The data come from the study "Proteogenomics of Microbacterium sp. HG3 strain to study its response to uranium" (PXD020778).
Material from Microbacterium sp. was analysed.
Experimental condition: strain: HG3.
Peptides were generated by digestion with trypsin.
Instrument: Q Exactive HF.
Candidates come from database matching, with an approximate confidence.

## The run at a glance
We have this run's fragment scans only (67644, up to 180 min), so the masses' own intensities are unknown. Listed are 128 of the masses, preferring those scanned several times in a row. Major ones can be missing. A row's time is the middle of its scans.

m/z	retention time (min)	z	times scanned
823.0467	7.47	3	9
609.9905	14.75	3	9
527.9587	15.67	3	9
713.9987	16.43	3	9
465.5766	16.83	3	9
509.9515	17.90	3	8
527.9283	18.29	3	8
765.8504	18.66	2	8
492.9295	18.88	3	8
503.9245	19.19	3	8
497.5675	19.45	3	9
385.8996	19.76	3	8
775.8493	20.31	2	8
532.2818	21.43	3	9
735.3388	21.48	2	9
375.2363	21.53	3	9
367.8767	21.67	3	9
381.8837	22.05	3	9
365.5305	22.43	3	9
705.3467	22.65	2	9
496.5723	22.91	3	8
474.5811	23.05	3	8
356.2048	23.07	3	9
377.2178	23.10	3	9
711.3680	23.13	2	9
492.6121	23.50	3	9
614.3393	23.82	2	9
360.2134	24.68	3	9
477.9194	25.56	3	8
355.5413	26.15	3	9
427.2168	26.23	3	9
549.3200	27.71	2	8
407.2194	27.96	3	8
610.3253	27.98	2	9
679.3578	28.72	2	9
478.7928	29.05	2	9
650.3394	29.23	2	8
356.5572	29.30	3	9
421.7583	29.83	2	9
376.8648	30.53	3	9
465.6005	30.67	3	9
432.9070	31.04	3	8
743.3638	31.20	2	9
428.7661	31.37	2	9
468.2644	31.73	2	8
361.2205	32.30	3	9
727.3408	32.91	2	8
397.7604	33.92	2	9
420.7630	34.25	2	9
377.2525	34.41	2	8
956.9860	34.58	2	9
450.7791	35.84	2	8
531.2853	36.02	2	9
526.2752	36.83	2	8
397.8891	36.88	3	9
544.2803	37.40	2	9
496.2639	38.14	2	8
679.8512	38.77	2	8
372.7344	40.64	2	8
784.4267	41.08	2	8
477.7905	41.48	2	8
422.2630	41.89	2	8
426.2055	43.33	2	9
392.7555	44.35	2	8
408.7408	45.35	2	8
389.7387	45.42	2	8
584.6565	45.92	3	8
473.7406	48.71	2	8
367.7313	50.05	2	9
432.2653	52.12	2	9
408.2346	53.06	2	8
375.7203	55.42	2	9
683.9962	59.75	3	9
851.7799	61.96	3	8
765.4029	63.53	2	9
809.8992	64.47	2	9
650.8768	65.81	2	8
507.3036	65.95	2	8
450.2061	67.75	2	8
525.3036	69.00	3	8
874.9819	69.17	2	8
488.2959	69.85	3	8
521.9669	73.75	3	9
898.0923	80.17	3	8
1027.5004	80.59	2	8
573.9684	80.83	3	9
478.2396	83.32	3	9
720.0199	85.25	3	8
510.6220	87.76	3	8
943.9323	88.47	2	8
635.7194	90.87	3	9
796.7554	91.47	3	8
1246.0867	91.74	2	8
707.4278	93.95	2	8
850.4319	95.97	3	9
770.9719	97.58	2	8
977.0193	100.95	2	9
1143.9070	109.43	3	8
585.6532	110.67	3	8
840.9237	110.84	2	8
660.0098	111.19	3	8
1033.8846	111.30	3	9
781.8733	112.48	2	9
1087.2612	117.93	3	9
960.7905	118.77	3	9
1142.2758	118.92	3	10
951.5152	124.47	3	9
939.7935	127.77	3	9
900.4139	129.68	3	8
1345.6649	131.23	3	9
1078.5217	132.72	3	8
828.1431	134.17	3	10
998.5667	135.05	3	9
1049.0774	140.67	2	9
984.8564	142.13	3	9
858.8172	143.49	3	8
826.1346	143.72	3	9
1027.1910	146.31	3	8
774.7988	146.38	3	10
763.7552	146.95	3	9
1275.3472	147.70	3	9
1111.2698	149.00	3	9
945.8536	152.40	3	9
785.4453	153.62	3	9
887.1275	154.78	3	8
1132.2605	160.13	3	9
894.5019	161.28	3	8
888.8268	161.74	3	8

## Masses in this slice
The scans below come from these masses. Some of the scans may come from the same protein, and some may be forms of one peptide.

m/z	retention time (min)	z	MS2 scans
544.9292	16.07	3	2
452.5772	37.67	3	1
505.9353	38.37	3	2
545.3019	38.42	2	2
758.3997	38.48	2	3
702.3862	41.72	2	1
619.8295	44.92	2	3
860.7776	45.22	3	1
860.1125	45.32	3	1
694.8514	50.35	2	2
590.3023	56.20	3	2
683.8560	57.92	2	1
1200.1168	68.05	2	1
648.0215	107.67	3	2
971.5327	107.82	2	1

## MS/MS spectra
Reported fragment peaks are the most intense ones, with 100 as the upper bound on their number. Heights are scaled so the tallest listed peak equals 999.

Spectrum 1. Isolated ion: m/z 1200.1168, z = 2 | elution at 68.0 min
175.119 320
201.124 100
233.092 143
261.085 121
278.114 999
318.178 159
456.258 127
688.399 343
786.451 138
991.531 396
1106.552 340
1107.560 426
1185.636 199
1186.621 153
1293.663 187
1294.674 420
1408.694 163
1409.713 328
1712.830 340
Matched peaks:
* 175.119 = y1 +R
* 688.399 = y6
* 1293.663 = y11
* 1408.694 = y12 +D
* 456.258 = b4
* 991.531 = b9
* 1106.552 = b10 +D
* 1107.560 = b10 iso1
Sequences that fit:
* AIRDVLHADDFTEVETPTLTR (good, 90%)
Protein: Aspartate--tRNA ligase (aspS, A0ACD4B8C9, Microbacterium maritypicum)

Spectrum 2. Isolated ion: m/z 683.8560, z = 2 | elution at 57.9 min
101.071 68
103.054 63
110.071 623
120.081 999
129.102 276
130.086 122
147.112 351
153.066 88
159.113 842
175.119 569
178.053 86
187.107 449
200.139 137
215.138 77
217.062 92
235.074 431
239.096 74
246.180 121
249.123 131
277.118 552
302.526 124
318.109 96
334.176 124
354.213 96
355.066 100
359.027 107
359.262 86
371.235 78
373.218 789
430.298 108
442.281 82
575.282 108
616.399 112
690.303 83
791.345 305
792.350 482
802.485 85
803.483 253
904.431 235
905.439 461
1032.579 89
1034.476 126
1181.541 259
Matched peaks:
* 147.112 = y1 +K
* 246.180 = y2 +V
* 359.262 = y3 +L
* 430.298 = y4 +A
* 616.399 = y6 +SV
* 802.485 = y7 +W
* 235.074 = b2 +M[Oxidation]S
* 129.102 = y1-H2O
* 130.086 = y1-NH3
* 217.062 = b2-H2O
* 318.109 = b3-H2O
* 101.071 = Q immonium
Sequences that fit:
* M[Oxidation]STTQWSVALVK (firm, 99%)
Another precursor seems to contribute: SVFELTDSDPTR (2+, m/z 683.83): y1 175.119, b2 187.107, b3 334.176, y3 373.218, y6 690.303, y7 791.345, y8 904.431

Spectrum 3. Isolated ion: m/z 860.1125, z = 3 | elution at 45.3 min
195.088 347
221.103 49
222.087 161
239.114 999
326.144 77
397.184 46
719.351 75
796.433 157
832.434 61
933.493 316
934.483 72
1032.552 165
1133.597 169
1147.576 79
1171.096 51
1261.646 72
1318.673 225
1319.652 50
Matched peaks:
* 719.351 = y6
* 832.434 = y7 +L
* 933.493 = y8 +T
* 1032.552 = y9 +V
* 1133.597 = y10 +T
* 1261.646 = y11 +Q
* 1318.673 = y12 +G
* 239.114 = b2 +TH
* 326.144 = b3 +S
* 397.184 = b4 +A
* 1147.576 = b11
* 221.103 = b2-H2O
Sequences that fit:
* THSAGSLRAEHIGQTVTLSGWVDR (good, 90%)
Protein: Aspartate--tRNA ligase (aspS, A0ACD4B8C9, Microbacterium maritypicum)

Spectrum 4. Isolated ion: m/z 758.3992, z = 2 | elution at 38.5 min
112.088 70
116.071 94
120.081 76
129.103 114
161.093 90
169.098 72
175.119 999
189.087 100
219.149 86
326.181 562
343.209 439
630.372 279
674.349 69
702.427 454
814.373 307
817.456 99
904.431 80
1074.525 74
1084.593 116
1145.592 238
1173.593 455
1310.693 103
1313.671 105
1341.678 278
Matched peaks:
* 175.119 = y1 +R
* 343.209 = y3 +PA
* 702.427 = y6 +FLV
* 817.456 = y7 +D
* 189.087 = b2 +ST
* 814.373 = b8
* 1074.525 = b10 +FL
* 1173.593 = b11 +V
* 1341.678 = b13 +PA
* 326.181 = y3-NH3
* 1084.593 = y10-NH3
* 1310.693 = y12-NH3
* 161.093 = a2
* 1145.592 = a11
* 169.098 = int. PA
* 112.088 = R-NH3 immonium
* 120.081 = F immonium
Sequences that fit:
* STPEGARDFLVPAR (good, 90%)
Protein: Aspartate--tRNA ligase (aspS, A0ACD4B8C9, Microbacterium maritypicum)

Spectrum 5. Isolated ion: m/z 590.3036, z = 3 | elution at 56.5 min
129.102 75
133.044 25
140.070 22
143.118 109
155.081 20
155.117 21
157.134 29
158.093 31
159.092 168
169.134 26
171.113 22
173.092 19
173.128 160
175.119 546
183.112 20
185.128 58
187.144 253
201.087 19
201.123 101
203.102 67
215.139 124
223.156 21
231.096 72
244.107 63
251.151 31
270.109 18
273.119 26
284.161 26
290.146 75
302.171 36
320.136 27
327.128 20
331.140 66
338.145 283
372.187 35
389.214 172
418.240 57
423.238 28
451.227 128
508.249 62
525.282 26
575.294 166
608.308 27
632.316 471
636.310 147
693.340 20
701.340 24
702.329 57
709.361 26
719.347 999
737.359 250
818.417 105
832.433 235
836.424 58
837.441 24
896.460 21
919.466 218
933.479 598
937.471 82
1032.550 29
Relative to scan 3, this peptide measures about 809.43 Da lighter. Shared peaks include scan 3's y6, y7, y8 and y9. Moved by the same mass: that scan's b11 to 338.145 (b3 here).
Matched peaks:
* 175.119 = y1 +R
* 290.146 = y2 +D
* 389.214 = y3 +V
* 575.294 = y4 +W
* 632.316 = y5 +G
* 719.347 = y6 +S
* 832.433 = y7 +L
* 933.479 = y8 +T
* 1032.550 = y9 +V
* 201.087 = b2 +AE
* 338.145 = b3 +H
* 451.227 = b4 +I
* 508.249 = b5 +G
* 636.310 = b6 +Q
* 737.359 = b7 +T
* 836.424 = b8 +V
* 937.471 = b9 +T
* 158.093 = y1-NH3
* 273.119 = y2-NH3
* 372.187 = y3-NH3
* 701.340 = y6-H2O
* 320.136 = b3-H2O
* 818.417 = b8-H2O
* 919.466 = b9-H2O
* 173.092 = a2
* 423.238 = a4
* 709.361 = a7
* 143.118 = int. IG-CO
* 171.113 = int. IG
* 173.128 = int. TV-CO
* 183.112 = int. TV-H2O
* 187.144 = int. TL-CO
* 201.123 = int. TV
* 215.139 = int. TL
* 223.156 = int. HI-CO
* 244.107 = int. GW
* 251.151 = int. HI
* 284.161 = int. TVT-H2O
* 302.171 = int. TVT
* 331.140 = int. SGW
* 159.092 = W immonium
Sequences that fit:
* AEHIGQTVTLSGWVDR (firm, 99%)
Protein: Aspartate--tRNA ligase (aspS, A0ACD4B8C9, Microbacterium maritypicum)

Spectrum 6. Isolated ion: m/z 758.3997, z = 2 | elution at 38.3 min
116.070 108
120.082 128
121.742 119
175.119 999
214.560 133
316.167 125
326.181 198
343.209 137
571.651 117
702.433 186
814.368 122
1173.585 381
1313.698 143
The same precursor as scan 4 and at about the same time. Recurring here: that scan's b8, b11, y1, y3 and y6.
Matched peaks:
* 175.119 = y1 +R
* 343.209 = y3 +PA
* 702.433 = y6 +FLV
* 814.368 = b8
* 1173.585 = b11 +FLV
* 326.181 = y3-NH3
* 120.082 = F immonium
Sequences that fit:
* STPEGARDFLVPAR (tentative, 60%)
Protein: Aspartate--tRNA ligase (aspS, A0ACD4B8C9, Microbacterium maritypicum), if the peptide is right

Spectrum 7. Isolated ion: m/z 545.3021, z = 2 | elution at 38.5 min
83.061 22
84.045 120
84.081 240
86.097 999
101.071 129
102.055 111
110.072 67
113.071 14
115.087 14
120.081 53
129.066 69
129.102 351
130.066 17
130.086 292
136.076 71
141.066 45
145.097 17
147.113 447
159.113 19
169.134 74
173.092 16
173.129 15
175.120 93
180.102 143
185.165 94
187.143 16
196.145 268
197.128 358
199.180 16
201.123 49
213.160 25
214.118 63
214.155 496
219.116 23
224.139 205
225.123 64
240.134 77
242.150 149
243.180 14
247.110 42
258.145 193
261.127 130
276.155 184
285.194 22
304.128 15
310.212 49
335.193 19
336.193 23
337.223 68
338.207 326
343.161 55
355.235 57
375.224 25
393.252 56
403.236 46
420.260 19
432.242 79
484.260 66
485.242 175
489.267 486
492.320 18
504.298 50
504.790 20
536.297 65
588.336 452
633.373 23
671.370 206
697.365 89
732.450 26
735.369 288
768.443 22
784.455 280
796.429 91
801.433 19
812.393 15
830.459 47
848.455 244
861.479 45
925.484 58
Matched peaks:
* 147.113 = y1 +K
* 276.155 = y2 +E
* 375.224 = y3 +V
* 432.242 = y4 +G
* 489.267 = y5 +G
* 588.336 = y6 +V
* 735.369 = y7 +M[Oxidation]
* 848.455 = y8 +L
* 242.150 = b2 +QL
* 355.235 = b3 +L
* 129.102 = y1-H2O
* 130.086 = y1-NH3
* 258.145 = y2-H2O
* 671.370 = y7-CH4SO
* 784.455 = y8-CH4SO
* 224.139 = b2-H2O
* 225.123 = b2-NH3
* 337.223 = b3-H2O
* 338.207 = b3-NH3
* 484.260 = b4-H2O
* 485.242 = b4-NH3
* 697.365 = b7-H2O
* 925.484 = b9-H2O
* 101.071 = a1
* 214.155 = a2
* 536.297 = precursor-H2O++
* 214.118 = int. VGG
* 219.116 = int. M[Oxidation]V-CO
* 247.110 = int. M[Oxidation]V
* 261.127 = int. LM[Oxidation]
* 343.161 = int. GGVE
* 84.045 = E-H2O immonium
* 84.081 = K-NH3 immonium
* 86.097 = L/I immonium
* 102.055 = E immonium
Sequences that fit:
* QLLM[Oxidation]VGGVEK (firm, 99%)
Protein: Aspartate--tRNA ligase (aspS, A0ACD4B8C9, Microbacterium maritypicum)

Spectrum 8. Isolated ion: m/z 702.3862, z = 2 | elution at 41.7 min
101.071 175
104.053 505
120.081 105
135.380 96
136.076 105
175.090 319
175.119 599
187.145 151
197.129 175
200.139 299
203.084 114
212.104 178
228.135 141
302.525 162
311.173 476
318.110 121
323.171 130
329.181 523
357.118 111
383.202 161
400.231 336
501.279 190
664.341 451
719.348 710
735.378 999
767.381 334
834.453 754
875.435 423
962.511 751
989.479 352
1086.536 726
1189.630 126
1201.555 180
Matched peaks:
* 175.119 = y1 +R
* 400.231 = y3 +PQ
* 501.279 = y4 +T
* 664.341 = y5 +Y
* 735.378 = y6 +A
* 834.453 = y7 +V
* 962.511 = y8 +Q
* 1189.630 = y10 +NL
* 329.181 = b3 +ITN
* 383.202 = y3-NH3
* 197.129 = b2-H2O
* 311.173 = b3-H2O
* 187.145 = a2
* 200.139 = int. NL-CO
* 228.135 = int. NL
* 101.071 = Q immonium
* 136.076 = Y immonium
Sequences that fit:
* ITNLQVAYTPQR (firm, 99%)
Another precursor seems to contribute: MADPNGVTQWER (2+, m/z 702.32): b2 203.084, b3 318.110, y5 719.348, y7 875.435, y8 989.479, y9 1086.536, y10 1201.555

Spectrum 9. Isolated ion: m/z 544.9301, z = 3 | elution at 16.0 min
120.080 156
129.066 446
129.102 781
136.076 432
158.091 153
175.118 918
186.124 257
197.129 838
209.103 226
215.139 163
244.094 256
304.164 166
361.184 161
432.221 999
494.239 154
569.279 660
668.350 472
Matched peaks:
* 175.118 = y1 +R
* 304.164 = y2 +E
* 361.184 = y3 +G
* 432.221 = y4 +A
* 569.279 = y5 +H
* 668.350 = y6 +V
* 129.066 = b2 +GA
* 244.094 = b3 +D
* 494.239 = b5 +LH
* 158.091 = y1-NH3
* 209.103 = int. HA
Sequences that fit:
* GADLHAGDEVVHAGER (firm, 99%)
Protein: Molybdopterin molybdenumtransferase (PWF71_02015, A0AAJ5VC11, Microbacterium maritypicum)

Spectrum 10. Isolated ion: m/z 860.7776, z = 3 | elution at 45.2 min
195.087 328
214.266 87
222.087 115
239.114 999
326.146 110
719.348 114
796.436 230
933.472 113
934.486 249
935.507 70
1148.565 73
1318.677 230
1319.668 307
Matched peaks:
* 719.348 = y6
* 933.472 = y8 +TL
* 1318.677 = y12
* 239.114 = b2 +TH
* 326.146 = b3 +S
Sequences that fit:
* THSAGSLRAEHIGQTVTLSGWVDR with an M+2 precursor (tentative, 60%)
Protein: Aspartate--tRNA ligase (aspS, A0ACD4B8C9, Microbacterium maritypicum), if the peptide is right

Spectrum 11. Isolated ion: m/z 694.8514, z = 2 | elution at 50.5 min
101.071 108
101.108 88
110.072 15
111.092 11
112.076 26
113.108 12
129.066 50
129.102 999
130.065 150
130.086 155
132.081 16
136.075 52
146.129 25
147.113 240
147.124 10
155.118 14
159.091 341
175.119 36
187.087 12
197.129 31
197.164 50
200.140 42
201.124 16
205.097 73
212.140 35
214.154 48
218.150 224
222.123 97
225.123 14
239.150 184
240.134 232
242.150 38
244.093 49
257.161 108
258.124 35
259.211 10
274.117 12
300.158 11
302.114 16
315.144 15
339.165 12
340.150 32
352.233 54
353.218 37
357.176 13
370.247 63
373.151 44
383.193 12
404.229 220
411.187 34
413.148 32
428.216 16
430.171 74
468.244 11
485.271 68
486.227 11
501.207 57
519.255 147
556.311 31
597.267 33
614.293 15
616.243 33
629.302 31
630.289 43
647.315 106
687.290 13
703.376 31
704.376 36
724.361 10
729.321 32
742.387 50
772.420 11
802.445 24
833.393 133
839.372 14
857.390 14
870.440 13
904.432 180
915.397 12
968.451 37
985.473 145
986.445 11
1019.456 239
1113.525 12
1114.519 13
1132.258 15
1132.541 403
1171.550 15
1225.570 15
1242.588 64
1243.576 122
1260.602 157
Matched peaks:
* 147.113 = y1 +K
* 218.150 = y2 +A
* 404.229 = y3 +W
* 519.255 = y4 +D
* 647.315 = y5 +Q
* 833.393 = y6 +W
* 904.432 = y7 +A
* 1019.456 = y8 +D
* 1132.541 = y9 +L
* 1260.602 = y10 +Q
* 257.161 = b2 +KQ
* 370.247 = b3 +L
* 485.271 = b4 +D
* 556.311 = b5 +A
* 742.387 = b6 +W
* 870.440 = b7 +Q
* 985.473 = b8 +D
* 1171.550 = b9 +W
* 1242.588 = b10 +A
* 129.102 = y1-H2O
* 130.086 = y1-NH3
* 200.140 = y2-H2O
* 201.124 = y2-NH3
* 629.302 = y5-H2O
* 630.289 = y5-NH3
* 1243.576 = y10-NH3
* 239.150 = b2-H2O
* 240.134 = b2-NH3
* 352.233 = b3-H2O
* 353.218 = b3-NH3
* 468.244 = b4-NH3
* 968.451 = b8-NH3
* 1225.570 = b10-NH3
* 101.108 = a1
* 214.154 = int. QL-CO
* 242.150 = int. QL
* 244.093 = int. QD
* 258.124 = int. AW
* 274.117 = int. DW-CO
* 300.158 = int. LDA
* 302.114 = int. DW
* 315.144 = int. WQ
* 357.176 = int. QLD
* 373.151 = int. DAW
* 428.216 = int. QLDA
* 430.171 = int. WQD
* 501.207 = int. DAWQ
* 101.071 = Q immonium
* 159.091 = W immonium
Sequences that fit:
* KQLDAWQDWAK (firm, 99%)
Protein: Aspartate--tRNA ligase (aspS, A0ACD4B8C9, Microbacterium maritypicum)

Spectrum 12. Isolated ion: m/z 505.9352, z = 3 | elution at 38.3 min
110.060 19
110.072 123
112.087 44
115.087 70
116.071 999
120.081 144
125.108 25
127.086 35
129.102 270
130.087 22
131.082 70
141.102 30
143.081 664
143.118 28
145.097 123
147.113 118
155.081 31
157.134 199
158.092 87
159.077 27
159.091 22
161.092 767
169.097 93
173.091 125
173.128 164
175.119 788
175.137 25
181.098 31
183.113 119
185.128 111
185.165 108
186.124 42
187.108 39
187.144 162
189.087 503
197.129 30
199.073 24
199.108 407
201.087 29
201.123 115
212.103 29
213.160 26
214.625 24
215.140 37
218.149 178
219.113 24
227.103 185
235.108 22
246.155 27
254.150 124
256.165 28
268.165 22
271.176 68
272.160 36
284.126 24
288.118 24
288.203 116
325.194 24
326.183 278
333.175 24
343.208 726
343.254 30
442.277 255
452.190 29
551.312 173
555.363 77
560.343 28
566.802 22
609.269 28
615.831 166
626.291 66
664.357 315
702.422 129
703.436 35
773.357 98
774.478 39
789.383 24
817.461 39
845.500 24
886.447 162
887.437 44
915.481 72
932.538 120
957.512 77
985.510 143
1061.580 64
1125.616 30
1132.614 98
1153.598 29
The same neutral mass as scan 4, in a different charge state and at about the same time. Shared peaks include that scan's b2, y1, y3, y6 and y7.
Matched peaks:
* 175.119 = y1 +R
* 246.155 = y2 +A
* 343.208 = y3 +P
* 442.277 = y4 +V
* 555.363 = y5 +L
* 702.422 = y6 +F
* 817.461 = y7 +D
* 551.312 = y10++ +GAR
* 615.831 = y11++ +E
* 664.357 = y12++ +P
* 189.087 = b2 +ST
* 158.092 = y1-NH3
* 326.183 = y3-NH3
* 161.092 = a2
* 268.165 = int. VPA
* 284.126 = int. PEG
* 626.291 = int. PEGARD
* 112.087 = R-NH3 immonium
* 120.081 = F immonium
Sequences that fit:
* STPEGARDFLVPAR (firm, 99%)
Protein: Aspartate--tRNA ligase (aspS, A0ACD4B8C9, Microbacterium maritypicum)
Another precursor seems to contribute: LSAIAESATLKVDAK (3+, m/z 506.29): y1 147.113, b2 201.123, y2 218.149, b3 272.160, y3 333.175, y5 560.343, y9 932.538, y10 1061.580, y11 1132.614

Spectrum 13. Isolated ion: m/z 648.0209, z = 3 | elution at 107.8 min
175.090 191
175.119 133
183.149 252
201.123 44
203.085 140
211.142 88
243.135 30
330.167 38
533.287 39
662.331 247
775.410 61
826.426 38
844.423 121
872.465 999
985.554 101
Matched peaks:
* 175.119 = y1 +R
* 533.287 = y4 +C[Carbamidomethyl]VV
* 662.331 = y5 +E
* 775.410 = y6 +I
* 872.465 = y7 +P
* 985.554 = y8 +L
* 203.085 = b2 +AM
* 844.423 = b8
* 175.090 = a2
* 183.149 = int. LP-CO
* 201.123 = int. SL
* 211.142 = int. LP
* 243.135 = int. LE
* 330.167 = int. SLE
Sequences that fit:
* AMLAQSLEILPIEC[Carbamidomethyl]VVR (firm, 99%)

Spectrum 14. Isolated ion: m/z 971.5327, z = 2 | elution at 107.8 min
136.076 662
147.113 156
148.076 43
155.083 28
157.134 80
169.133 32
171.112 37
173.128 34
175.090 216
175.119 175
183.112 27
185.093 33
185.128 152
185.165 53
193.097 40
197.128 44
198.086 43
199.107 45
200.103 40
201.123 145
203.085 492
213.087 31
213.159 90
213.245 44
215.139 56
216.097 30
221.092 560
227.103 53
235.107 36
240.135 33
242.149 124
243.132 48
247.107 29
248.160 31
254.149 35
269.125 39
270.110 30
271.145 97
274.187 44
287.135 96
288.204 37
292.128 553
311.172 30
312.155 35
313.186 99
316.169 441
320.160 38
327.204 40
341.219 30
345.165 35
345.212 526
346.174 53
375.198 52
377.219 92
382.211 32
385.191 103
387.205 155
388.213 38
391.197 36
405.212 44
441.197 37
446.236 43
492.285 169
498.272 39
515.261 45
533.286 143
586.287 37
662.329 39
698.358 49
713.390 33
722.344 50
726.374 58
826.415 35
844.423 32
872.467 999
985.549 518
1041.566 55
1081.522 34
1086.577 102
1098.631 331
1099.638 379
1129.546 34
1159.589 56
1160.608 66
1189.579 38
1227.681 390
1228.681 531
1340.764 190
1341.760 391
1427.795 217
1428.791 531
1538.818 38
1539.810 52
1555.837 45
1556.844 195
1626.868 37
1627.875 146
Same neutral mass as scan 13, at another charge and at about the same time. Recurring here: scan 13's b2, b8, y1, y4, y5, y7 and y8.
Matched peaks:
* 175.119 = y1 +R
* 274.187 = y2 +V
* 533.286 = y4 +C[Carbamidomethyl]V
* 662.329 = y5 +E
* 872.467 = y7 +PI
* 985.549 = y8 +L
* 1098.631 = y9 +I
* 1227.681 = y10 +E
* 1340.764 = y11 +L
* 1427.795 = y12 +S
* 1555.837 = y13 +Q
* 1626.868 = y14 +A
* 203.085 = b2 +AM
* 316.169 = b3 +L
* 387.205 = b4 +A
* 515.261 = b5 +Q
* 844.423 = b8 +SLE
* 1538.818 = y13-NH3
* 698.358 = b7-NH3
* 826.415 = b8-H2O
* 175.090 = a2
* 269.125 = int. AQS-H2O
* 287.135 = int. AQS
* 313.186 = int. LAQ
* 1099.638 = y9 iso1
* 1228.681 = y10 iso1
* 1539.810 = y13-NH3 iso1
Sequences that fit:
* AMLAQSLEILPIEC[Carbamidomethyl]VVR (firm, 99%)

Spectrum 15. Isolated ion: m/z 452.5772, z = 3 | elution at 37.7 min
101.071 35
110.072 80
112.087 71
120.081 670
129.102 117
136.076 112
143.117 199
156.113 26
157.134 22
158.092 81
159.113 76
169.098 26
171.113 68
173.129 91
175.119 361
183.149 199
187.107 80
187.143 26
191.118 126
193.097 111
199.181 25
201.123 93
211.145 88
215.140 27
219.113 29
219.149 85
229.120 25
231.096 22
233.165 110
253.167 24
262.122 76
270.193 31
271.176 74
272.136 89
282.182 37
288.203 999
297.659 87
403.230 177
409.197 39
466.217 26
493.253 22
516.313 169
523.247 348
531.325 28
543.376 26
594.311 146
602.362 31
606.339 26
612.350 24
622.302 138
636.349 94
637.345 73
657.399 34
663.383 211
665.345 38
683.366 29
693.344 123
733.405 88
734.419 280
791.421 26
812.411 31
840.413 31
Matched peaks:
* 175.119 = y1 +R
* 288.203 = y2 +L
* 403.230 = y3 +D
* 516.313 = y4 +I
* 663.383 = y5 +F
* 734.419 = y6 +A
* 272.136 = b2 +RD
* 409.197 = b3 +H
* 466.217 = b4 +G
* 262.122 = b5++ +G
* 622.302 = b6 +V
* 693.344 = b7 +A
* 840.413 = b8 +F
* 158.092 = y1-NH3
* 270.193 = y2-H2O
* 271.176 = y2-NH3
* 594.311 = a6
* 665.345 = a7
* 812.411 = a8
* 143.117 = int. VA-CO
* 171.113 = int. VA
* 191.118 = int. AF-CO
* 201.123 = int. ID-CO
* 219.113 = int. AF
* 229.120 = int. ID
* 110.072 = H immonium
* 112.087 = R-NH3 immonium
* 120.081 = F immonium
Sequences that fit:
* RDHGGVAFIDLR (firm, 99%)
Protein: Aspartate--tRNA ligase (aspS, A0ACD4B8C9, Microbacterium maritypicum)

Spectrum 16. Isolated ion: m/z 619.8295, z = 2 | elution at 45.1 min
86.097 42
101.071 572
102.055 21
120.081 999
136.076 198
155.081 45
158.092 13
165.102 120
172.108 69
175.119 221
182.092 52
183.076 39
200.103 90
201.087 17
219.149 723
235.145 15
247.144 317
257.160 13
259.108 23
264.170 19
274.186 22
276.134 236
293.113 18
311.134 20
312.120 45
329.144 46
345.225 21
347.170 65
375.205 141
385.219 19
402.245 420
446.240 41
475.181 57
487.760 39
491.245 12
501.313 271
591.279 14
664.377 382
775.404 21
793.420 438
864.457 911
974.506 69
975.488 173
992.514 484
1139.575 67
Matched peaks:
* 175.119 = y1 +R
* 274.186 = y2 +V
* 345.225 = y3 +A
* 402.245 = y4 +G
* 501.313 = y5 +V
* 664.377 = y6 +Y
* 793.420 = y7 +E
* 864.457 = y8 +A
* 992.514 = y9 +Q
* 1139.575 = y10 +F
* 247.144 = b2 +VF
* 375.205 = b3 +Q
* 446.240 = b4 +A
* 158.092 = y1-NH3
* 257.160 = y2-NH3
* 385.219 = y4-NH3
* 775.404 = y7-H2O
* 974.506 = y9-H2O
* 975.488 = y9-NH3
* 487.760 = y9-H2O++
* 219.149 = a2
* 172.108 = int. QA-CO
* 183.076 = int. AE-H2O
* 200.103 = int. QA
* 201.087 = int. AE
* 276.134 = int. FQ
* 293.113 = int. EY
* 311.134 = int. QAE-H2O
* 329.144 = int. QAE
* 347.170 = int. FQA
* 101.071 = Q immonium
* 102.055 = E immonium
* 120.081 = F immonium
* 136.076 = Y immonium
Sequences that fit:
* VFQAEYVGAVR (firm, 99%)
Protein: Aspartate--tRNA ligase (aspS, A0ACD4B8C9, Microbacterium maritypicum)

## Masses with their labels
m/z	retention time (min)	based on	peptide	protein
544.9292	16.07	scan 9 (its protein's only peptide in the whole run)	GADLHAGDEVVHAGER	Molybdopterin molybdenumtransferase (A0AAJ5VC11) (rests on one peptide)
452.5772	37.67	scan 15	RDHGGVAFIDLR	aspS
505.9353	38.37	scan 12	STPEGARDFLVPAR	aspS
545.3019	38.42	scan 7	QLLM[Oxidation]VGGVEK	aspS
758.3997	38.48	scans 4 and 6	STPEGARDFLVPAR	aspS
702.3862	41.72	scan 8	ITNLQVAYTPQR	-
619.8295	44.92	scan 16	VFQAEYVGAVR	aspS
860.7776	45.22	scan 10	THSAGSLRAEHIGQTVTLSGWVDR with an M+2 precursor (uncertain)	aspS, if the peptide is right
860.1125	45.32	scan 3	THSAGSLRAEHIGQTVTLSGWVDR	aspS
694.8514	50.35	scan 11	KQLDAWQDWAK	aspS
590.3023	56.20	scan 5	AEHIGQTVTLSGWVDR	aspS
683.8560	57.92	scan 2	M[Oxidation]STTQWSVALVK	-
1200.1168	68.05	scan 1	AIRDVLHADDFTEVETPTLTR	aspS
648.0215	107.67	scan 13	AMLAQSLEILPIEC[Carbamidomethyl]VVR	-
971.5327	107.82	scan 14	AMLAQSLEILPIEC[Carbamidomethyl]VVR	-

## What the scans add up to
- Scans 1, 3, 4, 5, 7, 11, 12, 15 and 16: 8 peptides of Aspartate--tRNA ligase (aspS, A0ACD4B8C9, Microbacterium maritypicum). These scans cover residues 4-27, 29-40, 149-183, 201-210, 308-318 and 328-338 of its 593 residues. Scans 6 and 10 may belong here too.